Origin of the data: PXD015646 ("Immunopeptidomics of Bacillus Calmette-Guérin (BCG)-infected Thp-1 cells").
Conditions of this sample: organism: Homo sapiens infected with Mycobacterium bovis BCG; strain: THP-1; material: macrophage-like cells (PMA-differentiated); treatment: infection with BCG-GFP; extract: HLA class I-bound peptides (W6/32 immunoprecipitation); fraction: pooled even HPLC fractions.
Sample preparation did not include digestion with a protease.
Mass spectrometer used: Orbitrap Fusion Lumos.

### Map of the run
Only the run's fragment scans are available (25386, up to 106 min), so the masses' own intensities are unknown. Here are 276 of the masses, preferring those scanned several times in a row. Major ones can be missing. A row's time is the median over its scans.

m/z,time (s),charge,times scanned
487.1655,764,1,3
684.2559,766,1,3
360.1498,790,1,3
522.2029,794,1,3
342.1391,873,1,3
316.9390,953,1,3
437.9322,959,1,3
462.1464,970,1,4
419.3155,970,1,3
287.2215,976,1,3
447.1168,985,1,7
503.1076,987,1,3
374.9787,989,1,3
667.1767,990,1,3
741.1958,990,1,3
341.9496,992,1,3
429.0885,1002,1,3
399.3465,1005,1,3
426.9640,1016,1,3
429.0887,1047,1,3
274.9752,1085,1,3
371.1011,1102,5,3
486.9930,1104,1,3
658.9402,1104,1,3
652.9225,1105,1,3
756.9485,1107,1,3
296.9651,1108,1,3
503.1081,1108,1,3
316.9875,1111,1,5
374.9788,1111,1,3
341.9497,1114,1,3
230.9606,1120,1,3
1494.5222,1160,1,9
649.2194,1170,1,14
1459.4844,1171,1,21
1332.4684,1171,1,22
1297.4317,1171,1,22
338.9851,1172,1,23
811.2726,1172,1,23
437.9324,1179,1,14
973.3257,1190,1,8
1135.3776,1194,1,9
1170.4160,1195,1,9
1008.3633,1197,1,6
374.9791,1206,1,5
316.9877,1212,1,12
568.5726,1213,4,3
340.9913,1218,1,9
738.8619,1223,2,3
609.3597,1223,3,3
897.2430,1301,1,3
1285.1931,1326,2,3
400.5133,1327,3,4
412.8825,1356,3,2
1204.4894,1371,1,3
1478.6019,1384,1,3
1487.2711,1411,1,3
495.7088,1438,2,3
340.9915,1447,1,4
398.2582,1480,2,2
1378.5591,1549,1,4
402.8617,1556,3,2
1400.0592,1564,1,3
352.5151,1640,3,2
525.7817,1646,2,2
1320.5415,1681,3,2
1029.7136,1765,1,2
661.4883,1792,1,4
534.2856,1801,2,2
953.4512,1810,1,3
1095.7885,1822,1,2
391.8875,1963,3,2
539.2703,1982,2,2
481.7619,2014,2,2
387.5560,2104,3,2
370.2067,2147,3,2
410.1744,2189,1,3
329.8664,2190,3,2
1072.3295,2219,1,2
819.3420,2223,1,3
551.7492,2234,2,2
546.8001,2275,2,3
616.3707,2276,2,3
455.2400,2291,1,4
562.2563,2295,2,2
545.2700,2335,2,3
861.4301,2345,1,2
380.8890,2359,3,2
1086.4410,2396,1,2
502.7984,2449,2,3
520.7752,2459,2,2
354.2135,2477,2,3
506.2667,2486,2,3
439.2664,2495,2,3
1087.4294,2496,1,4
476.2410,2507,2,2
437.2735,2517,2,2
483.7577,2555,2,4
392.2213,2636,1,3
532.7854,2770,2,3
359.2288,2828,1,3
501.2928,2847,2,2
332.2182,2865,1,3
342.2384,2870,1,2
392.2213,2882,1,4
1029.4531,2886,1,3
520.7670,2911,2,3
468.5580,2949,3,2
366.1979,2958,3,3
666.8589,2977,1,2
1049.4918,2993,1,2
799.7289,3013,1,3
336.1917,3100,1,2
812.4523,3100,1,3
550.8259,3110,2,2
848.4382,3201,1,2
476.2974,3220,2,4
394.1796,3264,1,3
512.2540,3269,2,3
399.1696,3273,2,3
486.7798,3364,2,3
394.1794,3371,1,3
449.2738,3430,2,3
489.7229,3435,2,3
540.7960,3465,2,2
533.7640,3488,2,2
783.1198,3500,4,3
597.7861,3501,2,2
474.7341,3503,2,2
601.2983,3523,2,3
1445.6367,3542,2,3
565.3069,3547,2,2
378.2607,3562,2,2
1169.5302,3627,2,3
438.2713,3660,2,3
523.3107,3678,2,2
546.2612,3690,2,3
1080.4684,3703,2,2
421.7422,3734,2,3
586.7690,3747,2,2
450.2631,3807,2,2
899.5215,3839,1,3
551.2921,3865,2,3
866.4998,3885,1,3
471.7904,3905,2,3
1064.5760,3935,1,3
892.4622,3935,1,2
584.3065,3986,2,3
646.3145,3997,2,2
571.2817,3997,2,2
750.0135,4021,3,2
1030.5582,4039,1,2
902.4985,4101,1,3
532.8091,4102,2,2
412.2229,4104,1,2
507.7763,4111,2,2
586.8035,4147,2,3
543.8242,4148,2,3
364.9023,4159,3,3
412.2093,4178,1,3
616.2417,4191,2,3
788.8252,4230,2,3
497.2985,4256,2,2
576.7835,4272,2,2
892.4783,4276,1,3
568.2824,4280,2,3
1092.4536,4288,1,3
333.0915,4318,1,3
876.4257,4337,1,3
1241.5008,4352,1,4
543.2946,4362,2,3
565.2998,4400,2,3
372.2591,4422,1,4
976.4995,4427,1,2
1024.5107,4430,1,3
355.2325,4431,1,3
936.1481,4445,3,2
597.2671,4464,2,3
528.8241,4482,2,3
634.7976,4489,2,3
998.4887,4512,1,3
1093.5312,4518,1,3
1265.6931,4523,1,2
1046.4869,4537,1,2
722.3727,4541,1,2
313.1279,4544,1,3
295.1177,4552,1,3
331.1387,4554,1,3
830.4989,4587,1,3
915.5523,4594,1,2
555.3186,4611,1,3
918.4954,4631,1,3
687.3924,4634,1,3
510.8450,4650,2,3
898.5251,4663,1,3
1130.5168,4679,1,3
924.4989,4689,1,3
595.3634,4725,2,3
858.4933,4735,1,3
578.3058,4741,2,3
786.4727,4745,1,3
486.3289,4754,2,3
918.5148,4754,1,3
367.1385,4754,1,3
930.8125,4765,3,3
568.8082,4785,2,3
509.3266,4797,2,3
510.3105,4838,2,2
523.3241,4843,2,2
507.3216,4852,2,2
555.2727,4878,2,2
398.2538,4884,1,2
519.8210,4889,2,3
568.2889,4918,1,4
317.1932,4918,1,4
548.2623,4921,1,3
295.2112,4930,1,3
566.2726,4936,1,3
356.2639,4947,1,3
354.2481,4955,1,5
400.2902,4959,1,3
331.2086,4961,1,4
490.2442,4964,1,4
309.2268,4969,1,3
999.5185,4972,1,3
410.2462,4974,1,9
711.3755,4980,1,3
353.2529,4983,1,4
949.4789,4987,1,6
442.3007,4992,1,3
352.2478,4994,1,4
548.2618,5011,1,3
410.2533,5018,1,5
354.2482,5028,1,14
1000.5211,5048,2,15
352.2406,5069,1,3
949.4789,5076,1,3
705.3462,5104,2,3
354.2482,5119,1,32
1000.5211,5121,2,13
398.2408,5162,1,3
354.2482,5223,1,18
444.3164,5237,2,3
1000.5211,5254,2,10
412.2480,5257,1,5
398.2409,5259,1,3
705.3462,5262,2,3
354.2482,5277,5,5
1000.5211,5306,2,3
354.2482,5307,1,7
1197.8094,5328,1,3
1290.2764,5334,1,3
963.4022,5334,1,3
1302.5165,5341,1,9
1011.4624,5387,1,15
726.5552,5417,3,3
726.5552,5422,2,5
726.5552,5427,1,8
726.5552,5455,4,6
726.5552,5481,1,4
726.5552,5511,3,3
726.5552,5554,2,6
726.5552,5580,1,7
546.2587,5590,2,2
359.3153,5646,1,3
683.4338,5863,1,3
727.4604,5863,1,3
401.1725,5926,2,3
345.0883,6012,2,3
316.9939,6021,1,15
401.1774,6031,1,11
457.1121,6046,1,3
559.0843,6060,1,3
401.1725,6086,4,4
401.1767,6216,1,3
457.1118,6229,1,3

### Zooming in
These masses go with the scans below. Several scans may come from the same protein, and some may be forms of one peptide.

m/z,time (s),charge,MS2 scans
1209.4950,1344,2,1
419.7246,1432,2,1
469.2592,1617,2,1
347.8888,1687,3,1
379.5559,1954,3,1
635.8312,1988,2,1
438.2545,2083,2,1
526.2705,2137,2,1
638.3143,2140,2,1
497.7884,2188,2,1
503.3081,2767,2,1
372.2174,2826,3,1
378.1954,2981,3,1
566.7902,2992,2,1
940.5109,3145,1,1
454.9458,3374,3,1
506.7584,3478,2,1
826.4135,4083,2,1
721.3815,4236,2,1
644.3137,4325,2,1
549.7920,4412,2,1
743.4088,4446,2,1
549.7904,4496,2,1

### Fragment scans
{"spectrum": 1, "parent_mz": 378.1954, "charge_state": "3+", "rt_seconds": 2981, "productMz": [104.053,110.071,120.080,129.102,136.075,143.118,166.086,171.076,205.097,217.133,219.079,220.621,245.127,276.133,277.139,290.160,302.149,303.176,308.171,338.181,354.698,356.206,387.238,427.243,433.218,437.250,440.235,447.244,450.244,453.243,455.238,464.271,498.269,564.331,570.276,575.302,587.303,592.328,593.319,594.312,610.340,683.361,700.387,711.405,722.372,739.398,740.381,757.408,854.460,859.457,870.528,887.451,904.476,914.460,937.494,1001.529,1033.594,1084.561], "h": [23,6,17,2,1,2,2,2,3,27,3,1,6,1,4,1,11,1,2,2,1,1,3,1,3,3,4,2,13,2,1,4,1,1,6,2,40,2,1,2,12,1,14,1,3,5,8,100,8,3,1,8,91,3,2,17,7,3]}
Candidates:
* MPFGLHRQF - 0.99
Protein: DNA-directed RNA polymerase I subunit RPA1 (POLR1A, O95602, Homo sapiens)
Fragment matches:
104.05	immonium M
110.07	immonium H
120.08	immonium F
166.09	y1
205.10	FG internal
217.13	PF-CO internal
245.13	PF internal
276.13	y2-H2O
302.15	PFG internal
308.17	GLH internal
433.22	y3-NH3
450.24	y3
455.24	FGLH internal
464.27	GLHR internal
570.28	y4-NH3
587.30	y4
683.36	y5-NH3
700.39	y5
740.38	y6-NH3
757.41	y6
887.45	y7-NH3
904.48	y7
1001.53	y8

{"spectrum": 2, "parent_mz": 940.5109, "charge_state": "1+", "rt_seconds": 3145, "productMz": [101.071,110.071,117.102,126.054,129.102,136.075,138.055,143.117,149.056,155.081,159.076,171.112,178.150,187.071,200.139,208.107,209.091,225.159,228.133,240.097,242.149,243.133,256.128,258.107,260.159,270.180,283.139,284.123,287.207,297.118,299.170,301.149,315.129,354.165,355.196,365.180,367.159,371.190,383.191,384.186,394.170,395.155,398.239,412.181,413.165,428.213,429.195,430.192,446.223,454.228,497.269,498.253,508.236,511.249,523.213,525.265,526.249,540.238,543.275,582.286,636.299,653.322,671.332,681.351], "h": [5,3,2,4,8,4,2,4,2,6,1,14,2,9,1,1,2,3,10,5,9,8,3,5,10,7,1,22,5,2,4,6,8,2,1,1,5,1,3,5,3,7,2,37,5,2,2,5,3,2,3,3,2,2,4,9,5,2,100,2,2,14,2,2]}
Candidates:
* VAVQPGEQL - 0.99
Protein: Huntingtin (HTT, P42858, Homo sapiens)
Fragment matches:
101.07	immonium Q
143.12	a2
155.08	PG internal
159.08	GE-CO internal
171.11	b2
187.07	GE internal
200.14	VQ-CO internal
228.13	VQ internal
240.10	EQ-H2O internal
242.15	y2-H2O
258.11	EQ internal
260.16	y2
270.18	b3
283.14	QPG internal
284.12	PGE internal
297.12	GEQ-H2O internal
299.17	AVQ internal
315.13	GEQ internal
371.19	y3-H2O
398.24	b4
412.18	QPGE internal
428.21	y4-H2O
429.20	y4-NH3
446.22	y4
525.27	y5-H2O
526.25	y5-NH3
543.28	y5
653.32	y6-H2O
671.33	y6
681.35	b7

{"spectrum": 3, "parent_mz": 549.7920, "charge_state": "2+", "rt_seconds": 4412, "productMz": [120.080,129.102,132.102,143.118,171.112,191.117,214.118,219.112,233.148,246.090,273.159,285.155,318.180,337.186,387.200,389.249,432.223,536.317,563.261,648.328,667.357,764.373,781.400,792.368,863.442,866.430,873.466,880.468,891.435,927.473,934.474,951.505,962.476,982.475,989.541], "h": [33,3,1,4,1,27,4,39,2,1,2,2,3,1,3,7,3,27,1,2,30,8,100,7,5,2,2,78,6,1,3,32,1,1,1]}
Candidates:
* FAVNMFRTL - 0.99
Protein: Serine/threonine-protein phosphatase 2A 56 kDa regulatory subunit gamma isoform (PPP2R5C, Q13362, Homo sapiens)
Fragment matches:
120.08	immonium F
132.10	y1
143.12	AV-CO internal
171.11	AV internal
191.12	a2
214.12	VN internal
219.11	b2
233.15	y2
246.09	NM internal
285.16	AVN internal
318.18	b3
389.25	y3
432.22	b4
536.32	y4
563.26	b5
667.36	y5
764.37	y6-NH3
781.40	y6
863.44	y7-NH3
866.43	b7
880.47	y7
934.47	y8-NH3
951.51	y8

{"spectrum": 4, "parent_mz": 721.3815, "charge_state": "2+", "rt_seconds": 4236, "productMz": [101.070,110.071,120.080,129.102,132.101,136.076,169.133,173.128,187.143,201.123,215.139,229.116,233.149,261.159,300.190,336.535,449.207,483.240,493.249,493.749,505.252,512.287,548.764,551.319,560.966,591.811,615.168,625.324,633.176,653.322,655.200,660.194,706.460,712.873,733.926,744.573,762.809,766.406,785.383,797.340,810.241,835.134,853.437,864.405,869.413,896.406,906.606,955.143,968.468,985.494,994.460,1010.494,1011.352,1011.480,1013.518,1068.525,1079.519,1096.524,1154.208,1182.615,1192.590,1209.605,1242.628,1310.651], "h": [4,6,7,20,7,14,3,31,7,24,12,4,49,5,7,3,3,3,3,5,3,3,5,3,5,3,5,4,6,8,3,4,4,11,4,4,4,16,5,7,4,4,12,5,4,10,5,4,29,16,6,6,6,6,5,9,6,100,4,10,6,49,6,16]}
Candidates:
* SLVESHLSDQLTL - 0.99
Protein: ER membrane protein complex subunit 10 (EMC10, Q5UCC4, Homo sapiens)
Fragment matches:
101.07	immonium Q
110.07	immonium H
132.10	y1
173.13	a2
201.12	b2
215.14	y2-H2O
229.12	VE internal
233.15	y2
300.19	b3
548.76	b10^2
625.32	a6
653.32	b6
766.41	b7
853.44	b8
968.47	b9
1013.52	y9
1068.53	a10
1096.52	b10
1209.61	b11
1310.65	b12

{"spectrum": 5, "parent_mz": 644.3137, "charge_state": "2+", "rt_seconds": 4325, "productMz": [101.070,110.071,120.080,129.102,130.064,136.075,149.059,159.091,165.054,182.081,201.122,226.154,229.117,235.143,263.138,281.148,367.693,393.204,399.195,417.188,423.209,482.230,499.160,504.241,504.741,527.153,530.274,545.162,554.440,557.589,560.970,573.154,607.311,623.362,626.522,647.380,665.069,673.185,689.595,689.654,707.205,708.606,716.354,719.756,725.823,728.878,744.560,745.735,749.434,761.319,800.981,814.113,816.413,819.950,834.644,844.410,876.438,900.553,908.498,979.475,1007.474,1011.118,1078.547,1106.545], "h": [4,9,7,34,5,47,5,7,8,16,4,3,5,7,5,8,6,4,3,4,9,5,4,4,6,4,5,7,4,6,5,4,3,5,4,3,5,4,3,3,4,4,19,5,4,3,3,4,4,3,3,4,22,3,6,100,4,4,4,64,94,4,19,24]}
Candidates:
* MERIWQYVY - 0.99
Protein: Beta-centractin (ACTR1B, P42025, Homo sapiens) (or a close relative)
Fragment matches:
101.07	immonium Q
136.08	immonium Y
159.09	immonium W
182.08	y1
263.14	y2-H2O
281.15	y2
417.19	b3
504.24	b7^2
530.27	b4
716.35	b5
816.41	a6
844.41	b6
979.48	a7
1007.47	b7
1078.55	a8
1106.55	b8

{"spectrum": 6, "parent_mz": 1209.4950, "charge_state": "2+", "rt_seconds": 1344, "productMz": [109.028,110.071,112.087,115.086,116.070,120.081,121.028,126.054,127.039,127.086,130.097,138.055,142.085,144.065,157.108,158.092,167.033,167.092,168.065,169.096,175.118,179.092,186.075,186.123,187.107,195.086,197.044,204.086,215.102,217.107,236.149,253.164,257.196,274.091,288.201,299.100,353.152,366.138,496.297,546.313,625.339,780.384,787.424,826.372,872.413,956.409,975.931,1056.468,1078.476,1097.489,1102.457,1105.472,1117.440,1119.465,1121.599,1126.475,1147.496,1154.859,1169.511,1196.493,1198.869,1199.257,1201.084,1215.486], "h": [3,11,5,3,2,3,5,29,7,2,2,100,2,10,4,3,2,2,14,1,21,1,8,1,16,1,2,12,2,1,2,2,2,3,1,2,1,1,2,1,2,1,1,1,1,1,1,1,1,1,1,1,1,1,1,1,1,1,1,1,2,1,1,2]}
Candidates: unknown

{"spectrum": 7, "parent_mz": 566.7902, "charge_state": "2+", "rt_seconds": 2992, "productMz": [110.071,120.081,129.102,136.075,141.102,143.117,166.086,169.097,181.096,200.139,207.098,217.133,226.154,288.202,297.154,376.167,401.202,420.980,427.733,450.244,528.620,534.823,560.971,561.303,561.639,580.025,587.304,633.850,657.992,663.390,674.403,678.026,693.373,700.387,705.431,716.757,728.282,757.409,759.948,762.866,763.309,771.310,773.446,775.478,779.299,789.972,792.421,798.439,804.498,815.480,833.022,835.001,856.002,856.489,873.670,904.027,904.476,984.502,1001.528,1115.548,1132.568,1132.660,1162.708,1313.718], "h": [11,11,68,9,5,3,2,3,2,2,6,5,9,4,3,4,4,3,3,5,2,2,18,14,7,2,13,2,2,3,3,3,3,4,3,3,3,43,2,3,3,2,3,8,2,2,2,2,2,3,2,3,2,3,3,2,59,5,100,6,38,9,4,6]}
Same neutral mass as scan 1, in a different charge state and at about the same time. Shared peaks include that scan's y1, y3, y4, y5, y6, y7 and y8.
Candidates:
* MPFGLHRQF - 0.99
Protein: DNA-directed RNA polymerase I subunit RPA1 (POLR1A, O95602, Homo sapiens)
Fragment matches:
110.07	immonium H
120.08	immonium F
166.09	y1
376.17	b3
450.24	y3
587.30	y4
700.39	y5
757.41	y6
904.48	y7
984.50	y8-NH3
1001.53	y8
1132.57	parent

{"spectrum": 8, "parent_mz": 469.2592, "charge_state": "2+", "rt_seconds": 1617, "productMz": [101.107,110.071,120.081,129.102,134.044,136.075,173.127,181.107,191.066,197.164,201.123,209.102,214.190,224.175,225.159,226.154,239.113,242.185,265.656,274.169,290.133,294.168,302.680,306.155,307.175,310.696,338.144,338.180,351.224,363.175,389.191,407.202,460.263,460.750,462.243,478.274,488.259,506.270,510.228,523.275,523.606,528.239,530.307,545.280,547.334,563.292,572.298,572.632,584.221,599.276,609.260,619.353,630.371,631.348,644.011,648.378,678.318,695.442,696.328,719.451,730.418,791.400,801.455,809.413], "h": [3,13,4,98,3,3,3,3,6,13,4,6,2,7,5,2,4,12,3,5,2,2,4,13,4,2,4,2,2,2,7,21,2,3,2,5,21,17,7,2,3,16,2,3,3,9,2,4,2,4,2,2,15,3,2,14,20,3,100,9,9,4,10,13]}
Candidates:
* KLPAHTVGD - 0.99
Protein: Progranulin (GRN, P28799, Homo sapiens)
Fragment matches:
101.11	a1
110.07	immonium H
134.04	y1
173.13	TV-CO internal
181.11	AH-CO internal
191.07	y2
201.12	TV internal
209.10	AH internal
214.19	a2
224.18	b2-H2O
225.16	b2-NH3
239.11	HT internal
242.19	b2
265.66	b5-NH3^2
274.17	b5^2
290.13	y3
306.16	PAH internal
338.18	HTV internal
407.20	PAHT internal
506.27	PAHTV internal
510.23	y5-H2O
528.24	y5
530.31	b5-NH3
547.33	b5
563.29	PAHTVG internal
599.28	y6
630.37	b6-H2O
631.35	b6-NH3
648.38	b6
678.32	y7-H2O
696.33	y7
730.42	b7-NH3
791.40	y8-H2O
809.41	y8

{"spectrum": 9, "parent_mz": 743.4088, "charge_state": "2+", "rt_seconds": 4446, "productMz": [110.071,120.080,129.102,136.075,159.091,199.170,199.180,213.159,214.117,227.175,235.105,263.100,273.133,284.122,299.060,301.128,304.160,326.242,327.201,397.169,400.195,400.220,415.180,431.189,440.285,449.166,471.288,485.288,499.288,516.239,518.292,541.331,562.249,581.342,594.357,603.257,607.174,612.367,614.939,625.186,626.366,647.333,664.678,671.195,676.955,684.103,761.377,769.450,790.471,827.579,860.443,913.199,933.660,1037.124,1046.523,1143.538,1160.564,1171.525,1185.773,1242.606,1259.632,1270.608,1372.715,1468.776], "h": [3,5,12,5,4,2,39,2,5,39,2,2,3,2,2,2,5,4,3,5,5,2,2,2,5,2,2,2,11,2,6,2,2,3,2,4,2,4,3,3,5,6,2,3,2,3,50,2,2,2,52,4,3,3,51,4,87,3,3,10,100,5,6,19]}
Candidates:
* IIVNWVNETLRE - 0.99
Protein: Plastin-2 (LCP1, P13796, Homo sapiens)
Fragment matches:
159.09	immonium W
199.18	a2
213.16	IV internal
214.12	VN internal
227.18	b2
273.13	NW-CO internal
301.13	NW internal
304.16	y2
326.24	b3
327.20	IVN internal
400.20	VNW internal
400.22	y3-NH3
440.29	b4
518.29	y4
626.37	b5
647.33	y5
761.38	y6
860.44	y7
1046.52	y8
1143.54	y9-NH3
1160.56	y9
1242.61	y10-NH3
1259.63	y10
1372.72	y11

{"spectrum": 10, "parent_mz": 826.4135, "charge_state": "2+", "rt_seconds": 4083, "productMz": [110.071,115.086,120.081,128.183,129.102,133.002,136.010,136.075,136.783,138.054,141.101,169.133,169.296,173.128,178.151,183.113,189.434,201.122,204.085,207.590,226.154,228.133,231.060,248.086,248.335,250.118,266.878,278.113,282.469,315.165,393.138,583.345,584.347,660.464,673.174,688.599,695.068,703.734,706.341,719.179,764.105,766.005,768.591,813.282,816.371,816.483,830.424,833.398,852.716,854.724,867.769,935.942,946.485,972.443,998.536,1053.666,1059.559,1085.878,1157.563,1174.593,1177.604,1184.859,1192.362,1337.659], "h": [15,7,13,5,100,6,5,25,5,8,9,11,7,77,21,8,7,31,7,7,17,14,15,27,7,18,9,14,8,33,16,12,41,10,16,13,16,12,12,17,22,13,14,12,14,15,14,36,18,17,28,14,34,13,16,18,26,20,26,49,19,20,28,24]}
Candidates:
* SINYDLLKTENLND - 0.99
Protein: Plastin-2 (LCP1, P13796, Homo sapiens)
Fragment matches:
136.08	immonium Y
173.13	a2
183.11	b2-H2O
201.12	b2
231.06	y2-NH3
248.09	y2
315.17	b3
393.14	NYD internal
706.34	b6
816.37	y7-NH3
833.40	y7
946.49	y8
1059.56	y9
1157.56	y10-NH3
1174.59	y10
1177.60	b10
1337.66	y11

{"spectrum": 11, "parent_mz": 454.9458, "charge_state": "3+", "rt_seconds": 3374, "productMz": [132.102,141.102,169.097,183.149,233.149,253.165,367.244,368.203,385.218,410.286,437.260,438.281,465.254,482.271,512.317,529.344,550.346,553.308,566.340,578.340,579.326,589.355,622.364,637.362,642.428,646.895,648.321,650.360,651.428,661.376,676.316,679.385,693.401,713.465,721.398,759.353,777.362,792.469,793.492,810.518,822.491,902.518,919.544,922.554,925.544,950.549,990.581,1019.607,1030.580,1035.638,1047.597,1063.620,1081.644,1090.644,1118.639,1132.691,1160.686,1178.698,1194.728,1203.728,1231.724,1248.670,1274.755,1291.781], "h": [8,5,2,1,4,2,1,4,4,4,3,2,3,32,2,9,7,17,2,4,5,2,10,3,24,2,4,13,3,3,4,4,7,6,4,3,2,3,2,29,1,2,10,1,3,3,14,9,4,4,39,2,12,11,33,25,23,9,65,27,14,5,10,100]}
Candidates:
* APLRDPALRQLL - 0.99
Protein: Progranulin (GRN, P28799, Homo sapiens)
Fragment matches:
132.10	y1
141.10	a2
169.10	b2
367.24	PLR internal
385.22	LRD internal
410.29	a4
438.28	b4
482.27	PLRD internal
512.32	y4-NH3
529.34	y4
553.31	b5
566.34	PALRQ internal
579.33	PLRDP internal
589.36	y10-NH3^2
622.36	a6
642.43	y5
650.36	b6
693.40	a7
713.47	y6
721.40	b7
793.49	y7-NH3
810.52	y7
925.54	y8
990.58	b9
1081.64	y9
1090.64	a10
1118.64	b10
1194.73	y10
1203.73	a11
1231.72	b11
1274.76	y11-NH3
1291.78	y11

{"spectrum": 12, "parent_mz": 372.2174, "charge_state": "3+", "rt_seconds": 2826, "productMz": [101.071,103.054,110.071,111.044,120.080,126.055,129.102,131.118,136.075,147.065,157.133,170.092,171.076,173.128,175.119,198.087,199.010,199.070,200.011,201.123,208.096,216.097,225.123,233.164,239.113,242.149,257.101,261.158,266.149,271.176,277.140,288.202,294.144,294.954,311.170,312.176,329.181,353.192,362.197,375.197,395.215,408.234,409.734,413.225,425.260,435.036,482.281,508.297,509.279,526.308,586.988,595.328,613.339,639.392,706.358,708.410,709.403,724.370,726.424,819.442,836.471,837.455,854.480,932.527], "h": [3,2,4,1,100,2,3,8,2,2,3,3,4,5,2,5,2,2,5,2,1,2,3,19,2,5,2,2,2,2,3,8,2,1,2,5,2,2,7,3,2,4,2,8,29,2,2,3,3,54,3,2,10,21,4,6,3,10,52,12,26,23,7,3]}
Candidates:
* FLQSLTHRL - 0.99
Protein: Mitochondrial import receptor subunit TOM40B (TOMM40L, Q969M1, Homo sapiens)
Fragment matches:
101.07	immonium Q
110.07	immonium H
120.08	immonium F
173.13	SL-CO internal
198.09	QS-H2O internal
201.12	SL internal
216.10	QS internal
233.16	a2
239.11	TH internal
242.15	LQ internal
261.16	b2
271.18	y2-NH3
288.20	y2
311.17	LQS-H2O internal
329.18	LQS internal
395.22	THR internal
408.23	y3-NH3
425.26	y3
508.30	y4-H2O
509.28	y4-NH3
526.31	y4
639.39	y5
708.41	y6-H2O
709.40	y6-NH3
726.42	y6
836.47	y7-H2O
837.46	y7-NH3
854.48	y7

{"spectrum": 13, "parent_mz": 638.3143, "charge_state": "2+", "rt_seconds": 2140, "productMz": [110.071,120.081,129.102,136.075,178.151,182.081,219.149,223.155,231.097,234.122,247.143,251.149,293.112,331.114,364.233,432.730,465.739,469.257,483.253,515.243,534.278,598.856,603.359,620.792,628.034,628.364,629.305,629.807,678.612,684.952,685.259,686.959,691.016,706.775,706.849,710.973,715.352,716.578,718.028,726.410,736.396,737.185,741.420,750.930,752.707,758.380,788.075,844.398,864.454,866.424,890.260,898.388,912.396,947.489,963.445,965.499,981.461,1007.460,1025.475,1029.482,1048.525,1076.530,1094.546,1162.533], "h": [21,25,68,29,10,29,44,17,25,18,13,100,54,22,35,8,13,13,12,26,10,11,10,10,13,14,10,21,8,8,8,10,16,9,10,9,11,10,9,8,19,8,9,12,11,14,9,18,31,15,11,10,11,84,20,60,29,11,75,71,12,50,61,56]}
Candidates:
* LHLKEDQTEY - 0.99
Protein: Heat shock protein HSP 90-beta (HSP90AB1, P08238, Homo sapiens) (or a close relative)
Fragment matches:
110.07	immonium H
136.08	immonium Y
182.08	y1
223.16	a2
231.10	TE internal
251.15	b2
293.11	y2-H2O
364.23	b3
432.73	b7^2
483.25	b8^2
603.36	b5-H2O
629.31	parent-H2O^2
736.40	b6
864.45	b7
912.40	y7
947.49	b8-H2O
965.50	b8
1007.46	y8-H2O
1025.48	y8
1076.53	b9-H2O
1094.55	b9
1162.53	y9

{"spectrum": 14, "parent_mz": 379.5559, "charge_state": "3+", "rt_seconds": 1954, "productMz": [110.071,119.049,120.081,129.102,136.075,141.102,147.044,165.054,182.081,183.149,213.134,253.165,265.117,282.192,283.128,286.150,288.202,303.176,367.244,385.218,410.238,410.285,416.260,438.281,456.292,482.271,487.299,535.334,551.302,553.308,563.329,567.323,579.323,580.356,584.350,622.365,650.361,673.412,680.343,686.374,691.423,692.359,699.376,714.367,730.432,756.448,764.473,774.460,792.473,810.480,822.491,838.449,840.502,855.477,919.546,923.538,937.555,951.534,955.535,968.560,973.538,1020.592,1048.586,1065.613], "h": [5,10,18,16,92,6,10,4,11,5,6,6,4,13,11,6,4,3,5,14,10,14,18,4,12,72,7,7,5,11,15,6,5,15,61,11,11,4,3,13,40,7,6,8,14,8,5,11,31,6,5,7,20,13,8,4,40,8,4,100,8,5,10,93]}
Against scan 11, the neutral mass is about 226.17 Da lighter. The peaks in common include scan 11's b4, b5 and b6. Moved by the same mass: that scan's y4 to 303.18 (y2 here), y5 to 416.26 (y3 here), y6 to 487.30 (y4 here), y7 to 584.35 (y5 here), y8 to 699.38 (y6 here).
Candidates:
* APLRDPALRQ - 0.99
Protein: Progranulin (GRN, P28799, Homo sapiens)
Fragment matches:
141.10	a2
286.15	y2-NH3
303.18	y2
367.24	PLR internal
385.22	LRD internal
410.29	a4
416.26	y3
438.28	b4
482.27	PLRD internal
487.30	y4
553.31	b5
567.32	y5-NH3
579.32	PLRDP internal
584.35	y5
622.37	a6
650.36	b6
699.38	y6
838.45	y7-NH3
855.48	y7
951.53	y8-NH3
968.56	y8
1048.59	y9-NH3
1065.61	y9

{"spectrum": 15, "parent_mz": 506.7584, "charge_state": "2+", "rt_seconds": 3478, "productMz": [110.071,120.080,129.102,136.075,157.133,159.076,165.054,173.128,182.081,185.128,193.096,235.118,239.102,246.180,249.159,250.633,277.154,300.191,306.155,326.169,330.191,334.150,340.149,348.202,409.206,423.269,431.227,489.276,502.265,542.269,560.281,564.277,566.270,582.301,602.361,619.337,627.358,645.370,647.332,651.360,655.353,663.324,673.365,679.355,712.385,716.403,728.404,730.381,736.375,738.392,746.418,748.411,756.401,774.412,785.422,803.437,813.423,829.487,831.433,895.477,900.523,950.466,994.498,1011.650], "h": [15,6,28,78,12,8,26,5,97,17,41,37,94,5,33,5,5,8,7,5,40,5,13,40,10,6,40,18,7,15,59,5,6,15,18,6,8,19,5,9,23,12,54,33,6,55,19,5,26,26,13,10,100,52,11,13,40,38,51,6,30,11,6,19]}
Candidates:
* HPIPDLTGY - 0.99
Protein: V-type proton ATPase subunit B, brain isoform (ATP6V1B2, P21281, Homo sapiens)
Fragment matches:
110.07	immonium H
136.08	immonium Y
159.08	TG internal
182.08	y1
235.12	b2
239.10	y2
326.17	IPD internal
330.19	b3-H2O
340.15	y3
348.20	b3
542.27	b5-H2O
560.28	b5
645.37	a6
655.35	b6-H2O
673.37	b6
746.42	a7
756.40	b7-H2O
774.41	b7
803.44	a8
813.42	b8-H2O
831.43	b8
Apparently also in the isolation window: IAINISRNL (2+), giving b2 185.13, y4 489.28, y5 602.36, y6 716.40, y7 829.49, y8 900.52

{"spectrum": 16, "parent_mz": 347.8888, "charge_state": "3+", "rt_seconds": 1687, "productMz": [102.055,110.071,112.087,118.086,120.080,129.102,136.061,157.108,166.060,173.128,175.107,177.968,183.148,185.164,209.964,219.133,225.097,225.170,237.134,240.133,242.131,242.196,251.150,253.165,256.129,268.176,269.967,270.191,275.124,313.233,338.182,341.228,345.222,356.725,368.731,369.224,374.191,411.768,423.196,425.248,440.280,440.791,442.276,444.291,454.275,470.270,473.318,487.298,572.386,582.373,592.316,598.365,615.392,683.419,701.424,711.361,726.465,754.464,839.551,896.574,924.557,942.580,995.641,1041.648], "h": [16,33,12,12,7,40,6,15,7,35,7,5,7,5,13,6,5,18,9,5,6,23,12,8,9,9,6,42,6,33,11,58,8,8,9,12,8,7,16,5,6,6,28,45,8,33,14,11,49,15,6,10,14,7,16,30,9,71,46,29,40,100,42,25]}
Candidates:
* RLAEKRIGV - 0.99
Protein: Terminal nucleotidyltransferase 5A (TENT5A, Q96IP4, Homo sapiens)
Fragment matches:
102.06	immonium E
112.09	immonium R-NH3
118.09	y1
175.11	y2
242.20	a2
253.17	b2-NH3
270.19	b2
313.23	a3
341.23	b3
368.73	b6-H2O^2
369.22	b6-NH3^2
442.28	a4
444.29	y4
454.28	b8-NH3^2
470.27	b4
572.39	y5
598.37	b5
683.42	y6-H2O
701.42	y6
726.47	a6
754.46	b6
1041.65	parent

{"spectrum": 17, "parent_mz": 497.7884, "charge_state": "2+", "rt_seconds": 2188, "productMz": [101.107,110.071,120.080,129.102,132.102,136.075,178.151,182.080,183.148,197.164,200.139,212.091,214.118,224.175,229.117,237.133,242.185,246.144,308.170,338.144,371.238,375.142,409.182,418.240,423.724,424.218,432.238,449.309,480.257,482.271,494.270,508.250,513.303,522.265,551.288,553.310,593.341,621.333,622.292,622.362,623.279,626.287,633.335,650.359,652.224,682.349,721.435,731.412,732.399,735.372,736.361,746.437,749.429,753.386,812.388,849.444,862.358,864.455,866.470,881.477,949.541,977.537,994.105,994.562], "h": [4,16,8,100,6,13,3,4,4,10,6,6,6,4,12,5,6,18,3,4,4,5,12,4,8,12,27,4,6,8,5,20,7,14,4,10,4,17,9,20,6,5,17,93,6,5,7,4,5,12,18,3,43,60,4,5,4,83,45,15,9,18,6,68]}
Candidates:
* KLAEAHVNL - 0.99
Protein: Tetratricopeptide repeat protein 23 (TTC23, Q5W5X9, Homo sapiens)
Fragment matches:
101.11	a1
110.07	immonium H
132.10	y1
214.12	VN internal
224.18	b2-H2O
229.12	y2-NH3
237.13	HV internal
242.19	b2
246.14	y2
308.17	AHV internal
338.14	EAH internal
409.18	AEAH internal
423.72	b8-NH3^2
432.24	b8^2
482.27	y4
513.30	b5
553.31	y5
622.36	a6
633.34	b6-NH3
650.36	b6
682.35	y6
721.44	a7
731.41	b7-H2O
732.40	b7-NH3
735.37	y7-H2O
736.36	y7-NH3
749.43	b7
753.39	y7
849.44	y8-NH3
866.47	y8
994.56	parent

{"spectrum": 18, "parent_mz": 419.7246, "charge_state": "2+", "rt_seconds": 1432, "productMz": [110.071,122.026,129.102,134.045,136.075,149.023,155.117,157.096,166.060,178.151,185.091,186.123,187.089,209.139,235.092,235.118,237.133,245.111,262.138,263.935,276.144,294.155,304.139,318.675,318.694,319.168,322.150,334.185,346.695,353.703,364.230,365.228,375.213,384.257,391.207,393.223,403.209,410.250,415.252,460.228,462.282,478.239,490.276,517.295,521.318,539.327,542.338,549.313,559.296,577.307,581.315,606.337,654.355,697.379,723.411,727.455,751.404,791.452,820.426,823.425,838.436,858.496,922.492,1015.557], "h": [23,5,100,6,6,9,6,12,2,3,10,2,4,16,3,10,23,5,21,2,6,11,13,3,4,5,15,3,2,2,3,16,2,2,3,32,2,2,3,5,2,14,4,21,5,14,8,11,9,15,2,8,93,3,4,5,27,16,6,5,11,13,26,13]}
Candidates:
* SPHVGVKD - 0.99
Protein: Progranulin (GRN, P28799, Homo sapiens)
Fragment matches:
110.07	immonium H
134.05	y1
157.10	a2
185.09	b2
209.14	HV-CO internal
235.12	PH internal
237.13	HV internal
245.11	y2-NH3
262.14	y2
294.16	a3
304.14	b3-H2O
318.68	y6-H2O^2
319.17	y6-NH3^2
322.15	b3
334.19	PHV internal
384.26	VGVK internal
391.21	PHVG internal
393.22	HVGV internal
403.21	b4-H2O
460.23	b5-H2O
478.24	b5
490.28	PHVGV internal
517.30	y5
549.31	a6
559.30	b6-H2O
577.31	b6
654.36	y6
751.40	y7
838.44	parent

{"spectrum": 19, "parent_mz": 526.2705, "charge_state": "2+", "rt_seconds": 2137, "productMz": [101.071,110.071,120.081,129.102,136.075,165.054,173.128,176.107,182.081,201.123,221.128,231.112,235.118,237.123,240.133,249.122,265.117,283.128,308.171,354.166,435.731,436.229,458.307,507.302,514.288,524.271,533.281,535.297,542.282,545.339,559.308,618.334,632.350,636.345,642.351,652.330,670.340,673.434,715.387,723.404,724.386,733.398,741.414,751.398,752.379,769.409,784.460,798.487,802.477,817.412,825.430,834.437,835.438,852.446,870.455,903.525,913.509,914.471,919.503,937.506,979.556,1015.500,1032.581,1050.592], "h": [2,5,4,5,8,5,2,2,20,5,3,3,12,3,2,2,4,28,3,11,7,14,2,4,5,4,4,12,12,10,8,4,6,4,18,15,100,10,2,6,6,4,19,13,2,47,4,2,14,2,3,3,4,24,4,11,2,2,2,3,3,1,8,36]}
Candidates:
* HPHGLQVTY - 0.99
Protein: Arf-GAP with dual PH domain-containing protein 1 (ADAP1, O75689, Homo sapiens)
Fragment matches:
101.07	immonium Q
110.07	immonium H
136.08	immonium Y
173.13	VT-CO internal
182.08	y1
201.12	VT internal
235.12	b2
265.12	y2-H2O
283.13	y2
308.17	HGL internal
354.17	b3-H2O
435.73	b8^2
436.23	HGLQ internal
514.29	a5
524.27	b5-H2O
533.28	PHGLQ internal
542.28	b5
632.35	PHGLQV internal
652.33	b6-H2O
670.34	b6
741.41	a7
751.40	b7-H2O
752.38	b7-NH3
769.41	b7
817.41	y7
852.45	b8-H2O
870.46	b8
914.47	y8

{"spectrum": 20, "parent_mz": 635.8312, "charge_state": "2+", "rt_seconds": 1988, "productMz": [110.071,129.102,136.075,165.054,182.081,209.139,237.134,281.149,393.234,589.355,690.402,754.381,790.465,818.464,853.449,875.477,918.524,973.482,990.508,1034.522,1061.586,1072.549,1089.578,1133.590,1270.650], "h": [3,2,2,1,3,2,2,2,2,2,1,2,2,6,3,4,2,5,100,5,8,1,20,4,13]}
Candidates:
* HVRPVTQGDVY - 0.99
Protein: Rho-associated protein kinase 1 (ROCK1, Q13464, Homo sapiens)
Fragment matches:
110.07	immonium H
136.08	immonium Y
182.08	y1
209.14	a2
237.13	b2
281.15	y2
393.23	b3
589.36	b5
690.40	b6
790.47	a7
818.46	b7
875.48	b8
973.48	b9-NH3
990.51	b9
1034.52	y9
1061.59	a10
1072.55	b10-NH3
1089.58	b10
1133.59	y10
1270.65	parent

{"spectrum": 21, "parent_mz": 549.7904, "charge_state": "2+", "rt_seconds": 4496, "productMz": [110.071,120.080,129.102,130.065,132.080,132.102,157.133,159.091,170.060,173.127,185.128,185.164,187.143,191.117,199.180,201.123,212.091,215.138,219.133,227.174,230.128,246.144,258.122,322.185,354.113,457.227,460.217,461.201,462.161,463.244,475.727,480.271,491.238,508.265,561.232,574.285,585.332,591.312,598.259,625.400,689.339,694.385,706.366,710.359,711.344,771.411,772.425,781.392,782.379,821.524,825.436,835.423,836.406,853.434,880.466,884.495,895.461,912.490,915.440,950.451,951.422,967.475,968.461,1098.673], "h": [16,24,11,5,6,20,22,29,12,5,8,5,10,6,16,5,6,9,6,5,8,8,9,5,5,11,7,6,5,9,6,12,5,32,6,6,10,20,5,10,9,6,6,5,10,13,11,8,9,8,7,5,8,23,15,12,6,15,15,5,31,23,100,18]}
Candidates:
* WAIHPTFNL - 0.99
Protein: E3 ubiquitin-protein ligase RNF135 (RNF135, Q8IUD6, Homo sapiens)
Fragment matches:
110.07	immonium H
120.08	immonium F
132.10	y1
159.09	immonium W
230.13	a2
246.14	y2
258.12	b2
322.19	AIH internal
460.22	PTFN internal
475.73	b8-NH3^2
480.27	a4
508.27	b4
574.29	y5-NH3
591.31	y5
706.37	b6
710.36	y6-H2O
711.34	y6-NH3
825.44	a7
835.42	b7-H2O
853.43	b7
895.46	y8-NH3
912.49	y8
950.45	b8-NH3
967.48	b8

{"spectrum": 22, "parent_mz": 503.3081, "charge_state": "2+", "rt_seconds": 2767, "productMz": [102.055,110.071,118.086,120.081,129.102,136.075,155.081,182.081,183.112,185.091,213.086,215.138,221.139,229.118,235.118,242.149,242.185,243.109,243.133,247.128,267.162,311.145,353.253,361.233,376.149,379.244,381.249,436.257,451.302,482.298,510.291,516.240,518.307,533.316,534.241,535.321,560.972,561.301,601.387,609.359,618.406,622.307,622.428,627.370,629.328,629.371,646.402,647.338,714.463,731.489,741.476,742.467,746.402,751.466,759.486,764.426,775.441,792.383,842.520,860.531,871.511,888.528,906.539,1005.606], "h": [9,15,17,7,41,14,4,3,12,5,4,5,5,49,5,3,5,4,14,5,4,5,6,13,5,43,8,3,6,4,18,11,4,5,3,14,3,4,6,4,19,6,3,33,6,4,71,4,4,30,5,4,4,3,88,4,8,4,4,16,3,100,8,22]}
Candidates:
* KLHPGLLEV - 0.99
Protein: Torsin-3A (TOR3A, Q9H497, Homo sapiens)
Fragment matches:
102.06	immonium E
110.07	immonium H
118.09	y1
155.08	PG internal
215.14	LE-CO internal
229.12	y2-H2O
235.12	HP internal
242.19	b2
243.13	LE internal
247.13	y2
267.16	b5^2
361.23	b3-H2O
379.24	b3
381.25	PGLL internal
436.26	b8-NH3^2
510.29	PGLLE internal
533.32	b5
609.36	y6-H2O
618.41	a6
627.37	y6
629.37	b6-NH3
646.40	b6
731.49	a7
741.48	b7-H2O
759.49	b7
764.43	y7
860.53	a8
888.53	b8
1005.61	parent

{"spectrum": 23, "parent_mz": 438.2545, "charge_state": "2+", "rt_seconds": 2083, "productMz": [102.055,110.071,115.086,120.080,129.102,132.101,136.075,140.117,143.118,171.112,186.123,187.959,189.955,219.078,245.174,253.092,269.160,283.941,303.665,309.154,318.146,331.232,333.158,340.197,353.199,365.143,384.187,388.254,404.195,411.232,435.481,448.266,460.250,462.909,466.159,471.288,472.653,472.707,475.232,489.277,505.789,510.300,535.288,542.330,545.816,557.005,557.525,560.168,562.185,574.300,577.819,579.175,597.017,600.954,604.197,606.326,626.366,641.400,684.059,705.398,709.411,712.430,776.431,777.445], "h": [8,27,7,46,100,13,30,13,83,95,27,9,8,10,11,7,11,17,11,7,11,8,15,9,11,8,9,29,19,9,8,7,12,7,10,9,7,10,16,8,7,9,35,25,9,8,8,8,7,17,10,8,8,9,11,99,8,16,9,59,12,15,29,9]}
Candidates:
* VAVAM(+15.99)GKAL - 0.99
Protein: Telomere length regulation protein TEL2 homolog (TELO2, Q9Y4R8, Homo sapiens)
Fragment matches:
132.10	y1
143.12	a2
171.11	b2
303.67	y6^2
318.15	VAM(+15.99) internal
331.23	y3
333.16	M(+15.99)GK internal
353.20	y7^2
388.25	y4
404.20	AM(+15.99)GK internal
471.29	y5-CH4SO
535.29	y5
542.33	y6-CH4SO
606.33	y6
641.40	y7-CH4SO
705.40	y7
712.43	y8-CH4SO
776.43	y8

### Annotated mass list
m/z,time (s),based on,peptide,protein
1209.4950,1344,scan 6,unknown,-
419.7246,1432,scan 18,SPHVGVKD,GRN
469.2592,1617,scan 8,KLPAHTVGD,GRN
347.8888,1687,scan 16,RLAEKRIGV,TENT5A
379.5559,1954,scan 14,APLRDPALRQ,GRN
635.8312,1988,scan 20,HVRPVTQGDVY,ROCK1
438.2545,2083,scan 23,VAVAM(+15.99)GKAL,TELO2
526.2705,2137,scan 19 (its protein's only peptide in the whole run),HPHGLQVTY,ADAP1 (rests on one peptide)
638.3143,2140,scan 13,LHLKEDQTEY,HSP90AB1 (or a close relative)
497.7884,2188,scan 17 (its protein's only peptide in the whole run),KLAEAHVNL,TTC23 (rests on one peptide)
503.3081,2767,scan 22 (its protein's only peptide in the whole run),KLHPGLLEV,TOR3A (rests on one peptide)
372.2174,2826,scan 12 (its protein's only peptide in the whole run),FLQSLTHRL,TOMM40L (rests on one peptide)
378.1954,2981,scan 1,MPFGLHRQF,POLR1A
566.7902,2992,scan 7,MPFGLHRQF,POLR1A
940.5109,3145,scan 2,VAVQPGEQL,HTT
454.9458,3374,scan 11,APLRDPALRQLL,GRN
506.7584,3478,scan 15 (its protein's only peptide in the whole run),HPIPDLTGY,ATP6V1B2 (rests on one peptide)
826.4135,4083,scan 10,SINYDLLKTENLND,LCP1
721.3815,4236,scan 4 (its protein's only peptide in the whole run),SLVESHLSDQLTL,EMC10 (rests on one peptide)
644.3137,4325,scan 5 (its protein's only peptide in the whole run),MERIWQYVY,ACTR1B (or a close relative) (rests on one peptide)
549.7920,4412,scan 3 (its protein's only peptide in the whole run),FAVNMFRTL,PPP2R5C (rests on one peptide)
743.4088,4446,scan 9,IIVNWVNETLRE,LCP1
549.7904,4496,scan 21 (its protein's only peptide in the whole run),WAIHPTFNL,RNF135 (rests on one peptide)

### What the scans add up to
- Scans 8, 11, 14 and 18: 4 peptides of Progranulin (GRN, P28799, Homo sapiens). These scans cover residues 273-281, 511-518 and 582-593 of its 593 residues.
- Scans 9 and 10: 2 peptides of Plastin-2 (LCP1, P13796, Homo sapiens). These scans cover residues 520-531 and 563-576 of its 627 residues.